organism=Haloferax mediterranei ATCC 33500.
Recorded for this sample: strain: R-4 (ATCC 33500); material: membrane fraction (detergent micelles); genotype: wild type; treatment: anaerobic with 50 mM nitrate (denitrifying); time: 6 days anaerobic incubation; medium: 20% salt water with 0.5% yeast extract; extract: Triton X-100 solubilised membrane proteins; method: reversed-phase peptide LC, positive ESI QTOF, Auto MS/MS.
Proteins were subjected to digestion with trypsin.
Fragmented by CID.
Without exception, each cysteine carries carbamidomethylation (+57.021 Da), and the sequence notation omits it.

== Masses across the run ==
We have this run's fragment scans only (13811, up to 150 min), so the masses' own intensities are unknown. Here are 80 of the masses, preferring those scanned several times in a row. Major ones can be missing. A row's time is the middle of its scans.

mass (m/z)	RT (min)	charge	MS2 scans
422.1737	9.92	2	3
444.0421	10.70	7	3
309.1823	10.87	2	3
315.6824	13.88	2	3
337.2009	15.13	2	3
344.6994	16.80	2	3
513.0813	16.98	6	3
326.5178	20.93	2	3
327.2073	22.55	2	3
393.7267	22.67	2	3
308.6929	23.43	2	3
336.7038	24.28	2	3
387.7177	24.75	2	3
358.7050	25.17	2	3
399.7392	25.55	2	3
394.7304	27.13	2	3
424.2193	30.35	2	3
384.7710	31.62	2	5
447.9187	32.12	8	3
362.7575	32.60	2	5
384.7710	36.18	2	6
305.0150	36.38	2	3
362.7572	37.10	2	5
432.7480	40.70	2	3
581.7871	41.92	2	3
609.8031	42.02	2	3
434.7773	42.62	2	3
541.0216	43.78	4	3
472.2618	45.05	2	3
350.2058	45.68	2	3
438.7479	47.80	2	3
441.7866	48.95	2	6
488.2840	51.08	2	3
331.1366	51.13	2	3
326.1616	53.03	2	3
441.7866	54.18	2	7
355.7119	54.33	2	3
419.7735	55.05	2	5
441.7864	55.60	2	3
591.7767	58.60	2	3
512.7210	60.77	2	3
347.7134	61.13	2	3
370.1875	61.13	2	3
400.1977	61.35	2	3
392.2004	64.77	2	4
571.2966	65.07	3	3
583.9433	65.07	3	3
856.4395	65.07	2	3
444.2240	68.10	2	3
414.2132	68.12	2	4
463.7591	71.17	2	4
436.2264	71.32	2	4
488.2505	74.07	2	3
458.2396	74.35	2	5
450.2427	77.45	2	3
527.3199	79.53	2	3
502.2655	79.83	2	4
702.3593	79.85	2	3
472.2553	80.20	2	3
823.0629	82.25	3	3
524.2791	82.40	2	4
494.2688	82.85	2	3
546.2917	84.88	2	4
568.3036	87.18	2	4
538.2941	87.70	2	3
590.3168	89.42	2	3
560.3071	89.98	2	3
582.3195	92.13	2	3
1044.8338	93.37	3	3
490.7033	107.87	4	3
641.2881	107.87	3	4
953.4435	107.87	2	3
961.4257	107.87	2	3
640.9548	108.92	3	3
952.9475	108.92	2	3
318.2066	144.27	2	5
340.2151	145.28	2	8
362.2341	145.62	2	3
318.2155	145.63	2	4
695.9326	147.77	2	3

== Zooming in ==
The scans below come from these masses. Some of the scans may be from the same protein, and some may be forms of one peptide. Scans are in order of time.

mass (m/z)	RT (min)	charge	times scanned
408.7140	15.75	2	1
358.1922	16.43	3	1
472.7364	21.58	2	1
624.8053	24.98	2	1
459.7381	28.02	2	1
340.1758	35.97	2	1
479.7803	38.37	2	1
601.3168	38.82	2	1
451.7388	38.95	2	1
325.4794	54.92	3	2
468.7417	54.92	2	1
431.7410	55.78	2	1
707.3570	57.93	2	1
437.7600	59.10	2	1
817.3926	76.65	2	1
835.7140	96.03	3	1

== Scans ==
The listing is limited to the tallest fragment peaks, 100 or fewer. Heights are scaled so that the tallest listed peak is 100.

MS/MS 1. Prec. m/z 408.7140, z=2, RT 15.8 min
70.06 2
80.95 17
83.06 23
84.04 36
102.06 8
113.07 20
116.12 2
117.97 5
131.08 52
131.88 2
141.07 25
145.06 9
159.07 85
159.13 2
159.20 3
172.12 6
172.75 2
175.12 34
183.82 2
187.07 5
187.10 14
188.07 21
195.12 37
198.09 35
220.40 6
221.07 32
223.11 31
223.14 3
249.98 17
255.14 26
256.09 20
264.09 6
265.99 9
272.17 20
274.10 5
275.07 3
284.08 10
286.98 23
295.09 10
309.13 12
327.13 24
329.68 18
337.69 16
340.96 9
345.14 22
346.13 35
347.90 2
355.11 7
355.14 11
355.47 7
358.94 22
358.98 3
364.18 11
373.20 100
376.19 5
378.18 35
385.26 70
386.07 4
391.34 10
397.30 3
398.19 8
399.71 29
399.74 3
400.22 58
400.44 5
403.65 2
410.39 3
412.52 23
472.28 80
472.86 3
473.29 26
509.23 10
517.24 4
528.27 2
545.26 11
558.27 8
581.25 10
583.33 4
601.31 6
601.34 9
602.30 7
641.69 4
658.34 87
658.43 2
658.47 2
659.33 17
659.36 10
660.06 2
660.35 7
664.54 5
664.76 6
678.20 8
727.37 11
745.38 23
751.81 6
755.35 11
Peak labels: 175.12 -> y1 +R; 272.17 -> y2 +P; 385.26 -> y3 +I; 472.28 -> y4 +S; 601.34 -> y5 +E; 658.34 -> y6 +G; 329.68 -> y6^2+; 745.38 -> y7 +S; 373.20 -> y7^2+; 159.07 -> b2 +AS; 345.14 -> b4 +GE; 545.26 -> b6 +SI; 583.33 -> y5-H2O; 727.37 -> y7-H2O; 364.18 -> y7-H2O^2+; 198.09 -> b3-H2O; 327.13 -> b4-H2O; 131.08 -> a2; 399.71 -> prec-H2O^2+; 145.06 -> internal-SG; 84.04 -> immonium E-H2O
Proposed sequence: ASGESIPR
Reliability: 99%
Source protein: Short chain fatty acids transporter (atoE, I3R0K8)

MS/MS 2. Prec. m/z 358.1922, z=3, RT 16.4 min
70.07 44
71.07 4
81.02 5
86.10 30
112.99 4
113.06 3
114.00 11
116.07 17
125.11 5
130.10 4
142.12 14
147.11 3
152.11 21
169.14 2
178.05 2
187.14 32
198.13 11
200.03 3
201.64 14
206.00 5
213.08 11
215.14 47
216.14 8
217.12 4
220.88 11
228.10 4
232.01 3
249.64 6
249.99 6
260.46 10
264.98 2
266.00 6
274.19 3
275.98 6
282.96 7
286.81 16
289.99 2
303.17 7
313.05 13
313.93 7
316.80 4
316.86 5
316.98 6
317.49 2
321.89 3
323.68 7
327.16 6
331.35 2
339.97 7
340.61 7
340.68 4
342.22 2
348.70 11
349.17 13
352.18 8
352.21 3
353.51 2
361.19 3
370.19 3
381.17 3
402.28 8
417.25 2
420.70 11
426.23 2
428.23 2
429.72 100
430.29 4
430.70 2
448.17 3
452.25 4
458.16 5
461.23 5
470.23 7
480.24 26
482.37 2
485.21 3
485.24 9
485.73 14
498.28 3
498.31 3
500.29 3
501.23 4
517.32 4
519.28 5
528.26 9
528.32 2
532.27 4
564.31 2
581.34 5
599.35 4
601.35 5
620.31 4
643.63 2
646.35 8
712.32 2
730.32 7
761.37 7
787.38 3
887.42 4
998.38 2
Peak labels: 147.11 -> y1 +K; 152.11 -> y2^2+ +R; 402.28 -> y3 +V; 201.64 -> y3^2+; 517.32 -> y4 +D; 646.35 -> y5 +E; 323.68 -> y5^2+; 761.37 -> y6 +D; 429.72 -> y7^2+ +P; 286.81 -> y7^3+; 480.24 -> y8^2+ +T; 215.14 -> b2 +LT; 500.29 -> y4-NH3; 187.14 -> a2; 712.32 -> internal-PDEDVR; 70.07 -> immonium P; 86.10 -> immonium L/I
Proposed sequence: LTPDEDVRK
Reliability: 99%
Source protein: Signal transduction protein with CBS domains (cbs_3, I3RA86)

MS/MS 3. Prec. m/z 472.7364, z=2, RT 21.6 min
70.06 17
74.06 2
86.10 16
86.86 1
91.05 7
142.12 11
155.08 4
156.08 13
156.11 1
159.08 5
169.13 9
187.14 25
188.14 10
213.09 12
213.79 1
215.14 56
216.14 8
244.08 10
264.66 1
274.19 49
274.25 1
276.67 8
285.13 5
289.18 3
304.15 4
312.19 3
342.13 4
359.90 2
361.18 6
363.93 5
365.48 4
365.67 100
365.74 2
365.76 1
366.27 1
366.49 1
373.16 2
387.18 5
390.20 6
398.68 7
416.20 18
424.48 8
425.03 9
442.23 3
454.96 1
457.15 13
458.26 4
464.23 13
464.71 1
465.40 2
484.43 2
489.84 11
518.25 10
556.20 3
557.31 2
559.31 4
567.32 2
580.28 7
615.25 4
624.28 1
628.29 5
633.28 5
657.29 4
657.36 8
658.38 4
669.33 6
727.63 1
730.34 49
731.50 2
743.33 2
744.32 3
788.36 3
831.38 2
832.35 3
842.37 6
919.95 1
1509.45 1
Compared with scan 2, the neutral mass is about 128.10 Da lighter. Shared peaks include that scan's b2. Shifted by that mass, divided by the ion's charge: that scan's y3 to 274.19 (y2 here), y5 to 518.25 (y4 here), y6 to 633.28 (y5 here), y7^2+ to 365.67 (y6^2+ here), y8^2+ to 416.20 (y7^2+ here).
Peak labels: 274.19 -> y2 +VR; 518.25 -> y4 +ED; 633.28 -> y5 +D; 730.34 -> y6 +P; 365.67 -> y6^2+; 831.38 -> y7 +T; 416.20 -> y7^2+; 215.14 -> b2 +LT; 312.19 -> b3 +P; 187.14 -> a2; 464.23 -> prec-NH3^2+; 342.13 -> internal-PDE; 457.15 -> internal-PDED; 70.06 -> immonium P; 74.06 -> immonium T; 86.10 -> immonium L/I
Proposed sequence: LTPDEDVR
Reliability: 98%
Source protein: Signal transduction protein with CBS domains (cbs_3, I3RA86)

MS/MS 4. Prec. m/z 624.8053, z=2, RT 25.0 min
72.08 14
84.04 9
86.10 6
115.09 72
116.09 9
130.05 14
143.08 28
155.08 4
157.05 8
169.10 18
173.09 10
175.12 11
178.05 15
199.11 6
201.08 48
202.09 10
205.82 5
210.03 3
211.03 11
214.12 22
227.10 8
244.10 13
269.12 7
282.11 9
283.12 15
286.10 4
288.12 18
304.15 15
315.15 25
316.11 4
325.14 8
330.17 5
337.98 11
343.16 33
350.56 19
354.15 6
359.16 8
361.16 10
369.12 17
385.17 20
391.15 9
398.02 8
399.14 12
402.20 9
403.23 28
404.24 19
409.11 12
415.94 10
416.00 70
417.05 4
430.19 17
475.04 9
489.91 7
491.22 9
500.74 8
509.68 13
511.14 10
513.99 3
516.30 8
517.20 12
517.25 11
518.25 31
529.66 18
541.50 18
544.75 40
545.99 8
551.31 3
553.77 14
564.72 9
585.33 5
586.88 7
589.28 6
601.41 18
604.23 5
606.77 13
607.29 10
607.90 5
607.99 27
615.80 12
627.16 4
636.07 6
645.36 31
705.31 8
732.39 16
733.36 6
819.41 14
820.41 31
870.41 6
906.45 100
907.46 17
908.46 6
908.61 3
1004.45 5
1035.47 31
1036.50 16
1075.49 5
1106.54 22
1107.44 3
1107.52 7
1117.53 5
Peak labels: 175.12 -> y1 +R; 403.23 -> y3 +VE; 645.36 -> y5 +EL; 732.39 -> y6 +S; 819.41 -> y7 +S; 906.45 -> y8 +S; 518.25 -> y9^2+ +E; 1106.54 -> y10 +A; 553.77 -> y10^2+; 589.28 -> y11^2+ +A; 143.08 -> b2 +AA; 214.12 -> b3 +A; 343.16 -> b4 +E; 430.19 -> b5 +S; 325.14 -> b4-H2O; 115.09 -> a2; 615.80 -> prec-H2O^2+; 359.16 -> internal-AAES; 391.15 -> internal-ESSS; 72.08 -> immonium V; 84.04 -> immonium E-H2O; 86.10 -> immonium L/I; 116.09 -> a2 isotope
Proposed sequence: AAAESSSELVER
Reliability: 99%
Source protein: Short chain fatty acids transporter (atoE, I3R0K8)

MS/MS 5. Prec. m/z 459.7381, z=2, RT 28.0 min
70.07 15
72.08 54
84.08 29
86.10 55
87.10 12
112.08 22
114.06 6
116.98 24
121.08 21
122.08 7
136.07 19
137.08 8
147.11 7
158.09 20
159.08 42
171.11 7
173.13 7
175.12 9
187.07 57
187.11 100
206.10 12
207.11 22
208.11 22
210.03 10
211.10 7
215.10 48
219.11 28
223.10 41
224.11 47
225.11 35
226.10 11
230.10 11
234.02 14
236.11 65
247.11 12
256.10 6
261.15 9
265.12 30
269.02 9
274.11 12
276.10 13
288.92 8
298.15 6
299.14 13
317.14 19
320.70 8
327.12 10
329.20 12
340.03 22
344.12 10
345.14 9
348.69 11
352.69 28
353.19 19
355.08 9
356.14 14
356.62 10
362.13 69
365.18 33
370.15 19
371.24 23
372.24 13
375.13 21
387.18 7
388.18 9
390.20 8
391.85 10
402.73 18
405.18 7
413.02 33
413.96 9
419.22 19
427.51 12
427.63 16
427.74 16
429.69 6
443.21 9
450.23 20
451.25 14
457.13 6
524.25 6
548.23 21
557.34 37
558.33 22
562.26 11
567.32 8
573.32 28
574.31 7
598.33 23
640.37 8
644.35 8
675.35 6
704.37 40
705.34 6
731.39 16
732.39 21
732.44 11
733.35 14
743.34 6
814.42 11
Peak labels: 175.12 -> y1 +R; 371.24 -> y3 +PV; 557.34 -> y5 +VS; 704.37 -> y6 +M(+15.99); 352.69 -> y6^2+; 215.10 -> b2 +DV; 362.13 -> b3 +M(+15.99); 548.23 -> b5 +VS; 158.09 -> y1-NH3; 640.37 -> y6-CH4SO; 344.12 -> b3-H2O; 187.11 -> a2; 70.07 -> immonium P; 72.08 -> immonium V
Proposed sequence: DVM(+15.99)VSPVR
Reliability: 85%
Source protein: Signal transduction protein with CBS domains (cbs_3, I3RA86)

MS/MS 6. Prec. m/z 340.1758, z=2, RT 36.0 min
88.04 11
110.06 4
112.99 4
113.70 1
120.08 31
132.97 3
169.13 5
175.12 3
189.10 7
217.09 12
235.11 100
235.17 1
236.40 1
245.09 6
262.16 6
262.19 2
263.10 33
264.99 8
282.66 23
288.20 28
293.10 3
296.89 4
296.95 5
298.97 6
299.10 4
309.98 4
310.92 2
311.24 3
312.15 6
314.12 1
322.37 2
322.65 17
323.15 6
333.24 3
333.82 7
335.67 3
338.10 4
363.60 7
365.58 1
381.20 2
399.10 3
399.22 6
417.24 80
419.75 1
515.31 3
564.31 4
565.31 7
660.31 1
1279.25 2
Peak labels: -
Proposed sequence: not identified

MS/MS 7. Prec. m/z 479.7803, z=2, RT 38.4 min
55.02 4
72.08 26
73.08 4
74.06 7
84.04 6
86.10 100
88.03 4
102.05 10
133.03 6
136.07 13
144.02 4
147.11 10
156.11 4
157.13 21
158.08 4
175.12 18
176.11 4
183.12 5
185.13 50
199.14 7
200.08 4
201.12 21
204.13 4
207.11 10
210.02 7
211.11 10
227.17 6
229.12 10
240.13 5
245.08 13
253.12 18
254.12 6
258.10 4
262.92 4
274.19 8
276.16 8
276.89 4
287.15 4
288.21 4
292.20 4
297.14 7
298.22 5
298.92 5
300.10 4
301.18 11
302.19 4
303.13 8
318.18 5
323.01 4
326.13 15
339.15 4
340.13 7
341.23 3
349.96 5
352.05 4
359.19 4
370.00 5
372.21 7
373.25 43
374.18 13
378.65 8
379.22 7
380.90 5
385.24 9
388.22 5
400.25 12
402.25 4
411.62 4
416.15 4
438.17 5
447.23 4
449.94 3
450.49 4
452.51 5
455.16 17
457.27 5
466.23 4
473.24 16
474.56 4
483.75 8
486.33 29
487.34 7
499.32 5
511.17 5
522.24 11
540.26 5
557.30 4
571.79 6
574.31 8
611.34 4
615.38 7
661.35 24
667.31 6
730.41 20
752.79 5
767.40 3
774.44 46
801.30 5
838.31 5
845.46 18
Peak labels: 276.16 -> y2 +EK; 574.31 -> y5 +QAV; 661.35 -> y6 +S; 774.44 -> y7 +L; 845.46 -> y8 +A; 185.13 -> b2 +LA; 298.22 -> b3 +L; 557.30 -> y5-NH3; 157.13 -> a2; 72.08 -> immonium V; 84.04 -> immonium E-H2O; 86.10 -> immonium L/I
Proposed sequence: LALSQAVEK
Reliability: 95%
Source protein: YjiH family protein (HFX_1850, I3R5N8)

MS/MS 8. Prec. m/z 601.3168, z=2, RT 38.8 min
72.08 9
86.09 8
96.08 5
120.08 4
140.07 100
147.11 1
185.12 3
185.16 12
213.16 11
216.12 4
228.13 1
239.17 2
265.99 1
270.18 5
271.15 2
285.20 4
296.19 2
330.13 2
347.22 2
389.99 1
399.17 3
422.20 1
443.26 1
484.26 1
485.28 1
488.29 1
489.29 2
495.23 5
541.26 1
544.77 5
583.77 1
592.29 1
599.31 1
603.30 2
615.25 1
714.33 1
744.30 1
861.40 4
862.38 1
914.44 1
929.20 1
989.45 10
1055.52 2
Peak labels: 147.11 -> y1 +K; 599.31 -> y5; 861.40 -> y7 +FD; 989.45 -> y9 +GA; 495.23 -> y9^2+; 544.77 -> y10^2+ +V; 213.16 -> b2 +LV; 270.18 -> b3 +G; 488.29 -> b5 +AF; 1055.52 -> b10; 422.20 -> y7-H2O^2+; 914.44 -> y8-H2O; 185.16 -> a2; 72.08 -> immonium V; 86.09 -> immonium L/I; 120.08 -> immonium F
Proposed sequence: LVGAFDDHTVK
Reliability: 90%
Source protein: Signal transduction protein with CBS domains (cbs_3, I3RA86)

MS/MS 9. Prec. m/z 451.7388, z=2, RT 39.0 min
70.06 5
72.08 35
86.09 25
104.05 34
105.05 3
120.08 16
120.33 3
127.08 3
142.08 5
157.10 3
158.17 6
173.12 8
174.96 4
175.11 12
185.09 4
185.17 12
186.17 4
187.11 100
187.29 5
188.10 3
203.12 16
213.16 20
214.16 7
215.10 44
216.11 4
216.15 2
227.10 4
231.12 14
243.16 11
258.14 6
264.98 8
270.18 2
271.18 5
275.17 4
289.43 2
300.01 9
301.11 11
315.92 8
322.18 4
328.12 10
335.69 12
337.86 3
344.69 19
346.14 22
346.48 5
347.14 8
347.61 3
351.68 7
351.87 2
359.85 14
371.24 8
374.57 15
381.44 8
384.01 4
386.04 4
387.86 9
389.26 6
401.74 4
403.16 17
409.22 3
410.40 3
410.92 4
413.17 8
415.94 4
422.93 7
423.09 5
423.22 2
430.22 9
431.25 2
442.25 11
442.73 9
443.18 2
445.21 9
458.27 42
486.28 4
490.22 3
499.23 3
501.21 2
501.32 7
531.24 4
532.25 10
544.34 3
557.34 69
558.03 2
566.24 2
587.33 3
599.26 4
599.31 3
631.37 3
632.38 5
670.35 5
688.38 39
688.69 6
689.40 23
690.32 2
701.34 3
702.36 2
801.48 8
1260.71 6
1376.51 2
Compared with scan 5, this peptide measures about 16.00 Da lighter. Shared peaks include scan 5's b2, y3 and y5. Moved by the same mass: scan 5's b5 to 532.25, y6 to 688.38.
Peak labels: 371.24 -> y3 +PVR; 458.27 -> y4 +S; 557.34 -> y5 +V; 688.38 -> y6 +M; 215.10 -> b2 +DV; 346.14 -> b3 +M; 445.21 -> b4 +V; 532.25 -> b5 +S; 335.69 -> y6-H2O^2+; 187.11 -> a2; 442.73 -> prec-H2O^2+; 203.12 -> internal-VM-CO; 231.12 -> internal-VM; 70.06 -> immonium P; 72.08 -> immonium V; 104.05 -> immonium M; 105.05 -> immonium M isotope
Proposed sequence: DVMVSPVR
Reliability: 95%
Source protein: Signal transduction protein with CBS domains (cbs_3, I3RA86)

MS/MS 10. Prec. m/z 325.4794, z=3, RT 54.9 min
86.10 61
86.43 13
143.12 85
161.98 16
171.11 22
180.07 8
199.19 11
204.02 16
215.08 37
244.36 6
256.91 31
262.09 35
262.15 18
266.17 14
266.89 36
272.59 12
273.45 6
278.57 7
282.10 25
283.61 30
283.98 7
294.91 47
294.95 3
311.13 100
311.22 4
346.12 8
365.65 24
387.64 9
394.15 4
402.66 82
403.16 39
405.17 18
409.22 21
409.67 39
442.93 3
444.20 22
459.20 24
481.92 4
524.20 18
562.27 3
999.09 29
Peak labels: 262.15 -> y2 +SR; 409.22 -> y3 +F; 346.12 -> y5^2+ +E(+37.95)D; 402.66 -> y6^2+ +I; 459.20 -> y7^2+ +L; 171.11 -> b2 +GL; 394.15 -> y6-NH3^2+; 143.12 -> a2; 86.10 -> immonium L/I
Proposed sequence: GLIEDFSR + a calcium ion in place of two protons (+37.947 Da) (site open)
Reliability: 90%
Source protein: Succinate dehydrogenase (sdhC, I3R8D8)

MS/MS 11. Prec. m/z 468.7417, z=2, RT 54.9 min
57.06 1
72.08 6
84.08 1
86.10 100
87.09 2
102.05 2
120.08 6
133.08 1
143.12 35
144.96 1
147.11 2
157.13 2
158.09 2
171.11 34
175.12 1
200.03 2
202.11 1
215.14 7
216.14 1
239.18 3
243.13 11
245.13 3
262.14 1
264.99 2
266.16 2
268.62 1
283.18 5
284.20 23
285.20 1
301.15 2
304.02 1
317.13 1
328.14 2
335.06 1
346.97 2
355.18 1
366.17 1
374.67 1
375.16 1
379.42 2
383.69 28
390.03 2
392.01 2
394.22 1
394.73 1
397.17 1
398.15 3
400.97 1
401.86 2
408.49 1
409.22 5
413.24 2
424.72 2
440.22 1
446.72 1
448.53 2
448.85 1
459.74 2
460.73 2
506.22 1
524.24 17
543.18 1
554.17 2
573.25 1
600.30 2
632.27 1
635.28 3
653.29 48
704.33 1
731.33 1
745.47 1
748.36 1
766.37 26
Compared with scan 10, this peptide measures about 37.95 Da lighter. Shared peaks include that scan's b2 and y3. Moved by the same mass, divided by the ion's charge: scan 10's y6^2+ to 383.69, y7^2+ to 440.22.
Peak labels: 175.12 -> y1 +R; 409.22 -> y3 +FS; 524.24 -> y4 +D; 653.29 -> y5 +E; 766.37 -> y6 +I; 383.69 -> y6^2+; 440.22 -> y7^2+ +L; 171.11 -> b2 +GL; 284.20 -> b3 +I; 413.24 -> b4 +E; 158.09 -> y1-NH3; 245.13 -> y2-NH3; 635.28 -> y5-H2O; 748.36 -> y6-H2O; 143.12 -> a2; 459.74 -> prec-H2O^2+; 243.13 -> internal-IE; 86.10 -> immonium L/I; 102.05 -> immonium E; 120.08 -> immonium F
Proposed sequence: GLIEDFSR
Reliability: 98%
Source protein: Succinate dehydrogenase (sdhC, I3R8D8)

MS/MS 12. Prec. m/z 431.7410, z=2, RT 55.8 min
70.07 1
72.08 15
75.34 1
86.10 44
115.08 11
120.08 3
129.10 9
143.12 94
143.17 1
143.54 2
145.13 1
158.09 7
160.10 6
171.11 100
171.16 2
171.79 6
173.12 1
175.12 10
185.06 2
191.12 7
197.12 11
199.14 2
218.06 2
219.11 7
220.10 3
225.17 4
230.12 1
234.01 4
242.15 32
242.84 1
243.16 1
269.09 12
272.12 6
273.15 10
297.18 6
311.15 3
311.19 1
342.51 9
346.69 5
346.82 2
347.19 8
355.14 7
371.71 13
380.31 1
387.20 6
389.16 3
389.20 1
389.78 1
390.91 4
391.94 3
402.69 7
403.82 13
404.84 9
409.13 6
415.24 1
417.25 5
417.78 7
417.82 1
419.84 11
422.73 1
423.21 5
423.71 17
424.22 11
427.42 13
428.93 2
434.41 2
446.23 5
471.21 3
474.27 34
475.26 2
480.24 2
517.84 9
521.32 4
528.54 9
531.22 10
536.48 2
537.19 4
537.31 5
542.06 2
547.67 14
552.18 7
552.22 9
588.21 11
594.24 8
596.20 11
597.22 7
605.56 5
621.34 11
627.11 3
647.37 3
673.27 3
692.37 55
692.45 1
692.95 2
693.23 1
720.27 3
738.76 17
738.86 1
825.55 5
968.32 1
Peak labels: 175.12 -> y1 +R; 417.25 -> y3 +EL; 474.27 -> y4 +G; 621.34 -> y5 +F; 692.37 -> y6 +A; 346.69 -> y6^2+; 171.11 -> b2 +GI; 242.15 -> b3 +A; 158.09 -> y1-NH3; 143.12 -> a2; 422.73 -> prec-H2O^2+; 86.10 -> immonium L/I; 120.08 -> immonium F
Proposed sequence: GIAFGELR
Reliability: 60%
Source protein: CAAX protease (HFX_2059, I3R691), if the peptide is right

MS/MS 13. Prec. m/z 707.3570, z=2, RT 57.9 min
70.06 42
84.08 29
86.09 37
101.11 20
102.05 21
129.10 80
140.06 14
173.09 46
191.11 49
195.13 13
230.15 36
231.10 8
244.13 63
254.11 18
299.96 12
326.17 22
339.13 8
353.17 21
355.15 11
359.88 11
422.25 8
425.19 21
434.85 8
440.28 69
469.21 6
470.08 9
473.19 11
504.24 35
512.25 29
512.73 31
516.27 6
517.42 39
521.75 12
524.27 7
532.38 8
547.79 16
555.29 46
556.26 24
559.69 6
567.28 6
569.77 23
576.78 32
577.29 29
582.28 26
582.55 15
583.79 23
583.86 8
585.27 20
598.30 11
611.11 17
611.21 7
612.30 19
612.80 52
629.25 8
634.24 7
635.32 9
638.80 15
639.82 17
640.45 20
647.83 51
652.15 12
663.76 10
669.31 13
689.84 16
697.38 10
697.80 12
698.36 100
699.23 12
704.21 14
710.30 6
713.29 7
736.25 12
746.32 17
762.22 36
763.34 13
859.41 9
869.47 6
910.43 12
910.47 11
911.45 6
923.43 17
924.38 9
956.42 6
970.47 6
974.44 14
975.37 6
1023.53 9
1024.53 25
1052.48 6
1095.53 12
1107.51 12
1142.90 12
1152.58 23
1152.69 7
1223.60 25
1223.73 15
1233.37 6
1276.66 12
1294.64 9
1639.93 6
Peak labels: 191.11 -> y2 +AT; 859.41 -> y8; 974.44 -> y9 +D; 230.15 -> b2 +KT; 440.28 -> b4 +PI; 910.43 -> b8; 1023.53 -> b9 +L; 1152.58 -> b10 +E; 576.78 -> b10^2+; 1223.60 -> b11 +A; 612.30 -> b11^2+; 1294.64 -> b12 +A; 647.83 -> b12^2+; 102.05 -> y1-H2O; 173.09 -> y2-H2O; 244.13 -> y3-H2O; 956.42 -> y9-H2O; 1276.66 -> b12-H2O; 101.11 -> a1; 698.36 -> prec-H2O^2+; 669.31 -> internal-PEELEA; 70.06 -> immonium P; 84.08 -> immonium K-NH3; 86.09 -> immonium L/I
Proposed sequence: KTPIDPEELEAAT
Reliability: 99%
Source protein: Short chain fatty acids transporter (atoE, I3R0K8)

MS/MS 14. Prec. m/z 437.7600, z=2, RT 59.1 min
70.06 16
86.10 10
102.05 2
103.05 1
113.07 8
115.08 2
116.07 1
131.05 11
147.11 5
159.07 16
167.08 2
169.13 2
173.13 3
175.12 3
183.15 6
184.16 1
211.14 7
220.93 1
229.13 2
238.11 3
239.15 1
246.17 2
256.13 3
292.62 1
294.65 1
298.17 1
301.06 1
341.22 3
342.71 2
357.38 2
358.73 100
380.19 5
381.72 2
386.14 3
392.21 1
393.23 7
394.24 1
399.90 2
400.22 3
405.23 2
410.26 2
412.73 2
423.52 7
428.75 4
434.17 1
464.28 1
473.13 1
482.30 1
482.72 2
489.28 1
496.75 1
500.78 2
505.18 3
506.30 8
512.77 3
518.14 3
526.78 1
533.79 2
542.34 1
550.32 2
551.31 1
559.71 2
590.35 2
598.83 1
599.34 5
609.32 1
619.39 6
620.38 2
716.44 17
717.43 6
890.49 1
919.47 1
Peak labels: 175.12 -> y1 +R; 393.23 -> y3 +FA; 506.30 -> y4 +L; 619.39 -> y5 +L; 716.44 -> y6 +P; 358.73 -> y6^2+; 159.07 -> b2 +GT; 256.13 -> b3 +P; 482.30 -> b5 +LL; 229.13 -> y2-NH3; 489.28 -> y4-NH3; 464.28 -> b5-H2O; 183.15 -> internal-PL-CO; 211.14 -> internal-PL; 70.06 -> immonium P; 86.10 -> immonium L/I
Proposed sequence: GTPLLFAR
Reliability: 98%
Source protein: Signal transduction protein with CBS domains (cbs_3, I3RA86)

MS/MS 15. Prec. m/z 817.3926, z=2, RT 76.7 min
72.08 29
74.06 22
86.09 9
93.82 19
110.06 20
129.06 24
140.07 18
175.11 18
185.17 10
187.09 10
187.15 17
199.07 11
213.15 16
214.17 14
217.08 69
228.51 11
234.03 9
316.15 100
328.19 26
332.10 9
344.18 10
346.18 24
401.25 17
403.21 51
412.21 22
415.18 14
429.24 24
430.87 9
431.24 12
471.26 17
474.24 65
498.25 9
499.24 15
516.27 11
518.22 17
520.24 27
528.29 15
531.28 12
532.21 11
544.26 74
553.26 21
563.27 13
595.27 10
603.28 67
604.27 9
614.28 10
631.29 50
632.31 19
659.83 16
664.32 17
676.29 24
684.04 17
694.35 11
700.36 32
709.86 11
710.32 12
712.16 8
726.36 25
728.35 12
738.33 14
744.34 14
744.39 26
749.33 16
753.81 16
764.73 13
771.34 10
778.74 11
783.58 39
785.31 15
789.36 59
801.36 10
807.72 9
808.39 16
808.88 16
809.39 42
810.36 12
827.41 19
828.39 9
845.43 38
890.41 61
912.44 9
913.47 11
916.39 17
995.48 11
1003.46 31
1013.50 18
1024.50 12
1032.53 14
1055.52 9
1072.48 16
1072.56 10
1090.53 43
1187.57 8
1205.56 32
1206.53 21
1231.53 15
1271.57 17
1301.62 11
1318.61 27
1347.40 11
Peak labels: 346.18 -> y3 +GNR; 403.21 -> y4 +G; 474.24 -> y5 +A; 603.28 -> y6 +E; 789.36 -> y7 +W; 890.41 -> y8 +T; 1090.53 -> y10 +SL; 1205.56 -> y11 +D; 1318.61 -> y12 +L; 659.83 -> y12^2+; 217.08 -> b2 +TD; 316.15 -> b3 +V; 429.24 -> b4 +L; 544.26 -> b5 +D; 631.29 -> b6 +S; 744.39 -> b7 +L; 845.43 -> b8 +T; 771.34 -> y7-H2O; 1301.62 -> y12-NH3; 700.36 -> y13-H2O^2+; 199.07 -> b2-H2O; 726.36 -> b7-H2O; 827.41 -> b8-H2O; 1013.50 -> b9-H2O; 74.06 -> a1; 808.39 -> prec-H2O^2+; 808.88 -> prec-NH3^2+; 129.06 -> internal-AG; 72.08 -> immonium V
Proposed sequence: TDVLDSLTWEAGGNR
Reliability: 99%
Source protein: Signal transduction protein with CBS domains (cbs_3, I3RA86)

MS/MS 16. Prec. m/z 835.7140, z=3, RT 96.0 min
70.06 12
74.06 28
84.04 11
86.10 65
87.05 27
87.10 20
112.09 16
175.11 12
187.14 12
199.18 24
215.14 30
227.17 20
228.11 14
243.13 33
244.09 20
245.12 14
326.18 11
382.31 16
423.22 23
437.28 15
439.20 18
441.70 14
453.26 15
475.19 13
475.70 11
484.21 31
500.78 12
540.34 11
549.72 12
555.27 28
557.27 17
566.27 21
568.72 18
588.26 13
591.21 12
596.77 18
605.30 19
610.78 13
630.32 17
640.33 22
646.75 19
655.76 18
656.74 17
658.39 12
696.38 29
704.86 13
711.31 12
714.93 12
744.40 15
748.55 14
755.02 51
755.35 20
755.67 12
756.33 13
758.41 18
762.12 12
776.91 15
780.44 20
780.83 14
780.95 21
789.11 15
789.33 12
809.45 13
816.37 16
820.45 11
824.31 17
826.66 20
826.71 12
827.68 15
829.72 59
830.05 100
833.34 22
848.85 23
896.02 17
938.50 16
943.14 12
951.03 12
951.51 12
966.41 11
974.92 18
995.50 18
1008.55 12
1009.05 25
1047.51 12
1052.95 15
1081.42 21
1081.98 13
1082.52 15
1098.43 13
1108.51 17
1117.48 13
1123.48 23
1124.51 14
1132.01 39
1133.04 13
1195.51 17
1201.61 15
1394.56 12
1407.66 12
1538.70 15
Peak labels: -
Proposed sequence: no reliable match

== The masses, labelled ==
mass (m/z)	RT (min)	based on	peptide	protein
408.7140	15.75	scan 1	ASGESIPR	atoE
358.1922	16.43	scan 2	LTPDEDVRK	Signal transduction protein with CBS domains (I3RA86)
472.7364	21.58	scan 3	LTPDEDVR	Signal transduction protein with CBS domains (I3RA86)
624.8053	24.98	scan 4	AAAESSSELVER	atoE
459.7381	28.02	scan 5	DVM(+15.99)VSPVR	Signal transduction protein with CBS domains (I3RA86)
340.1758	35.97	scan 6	unknown	-
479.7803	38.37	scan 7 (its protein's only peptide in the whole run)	LALSQAVEK	YjiH family protein (I3R5N8) (rests on one peptide)
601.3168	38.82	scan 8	LVGAFDDHTVK	Signal transduction protein with CBS domains (I3RA86)
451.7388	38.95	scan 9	DVMVSPVR	Signal transduction protein with CBS domains (I3RA86)
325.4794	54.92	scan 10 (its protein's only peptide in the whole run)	GLIEDFSR with a calcium ion in place of two protons (+37.947 Da) (unlocalised)	sdhC (rests on one peptide)
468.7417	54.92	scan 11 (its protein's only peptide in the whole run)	GLIEDFSR	sdhC (rests on one peptide)
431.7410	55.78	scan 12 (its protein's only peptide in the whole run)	GIAFGELR (uncertain)	CAAX protease (I3R691), if the peptide is right (rests on one peptide)
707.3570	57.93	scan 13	KTPIDPEELEAAT	atoE
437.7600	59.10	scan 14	GTPLLFAR	Signal transduction protein with CBS domains (I3RA86)
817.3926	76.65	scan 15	TDVLDSLTWEAGGNR	Signal transduction protein with CBS domains (I3RA86)
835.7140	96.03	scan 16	unknown	-

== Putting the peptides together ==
- Scans 1, 4 and 13: 3 peptides of Short chain fatty acids transporter (atoE, I3R0K8). These scans cover residues 7-18, 229-241 and 426-433 of its 491 residues.
- Scans 2, 3, 5, 8, 9, 14 and 15: 6 peptides of Signal transduction protein with CBS domains (cbs_3, I3RA86). These scans cover residues 82-92, 131-139, 286-293, 331-345 and 395-402 of its 465 residues.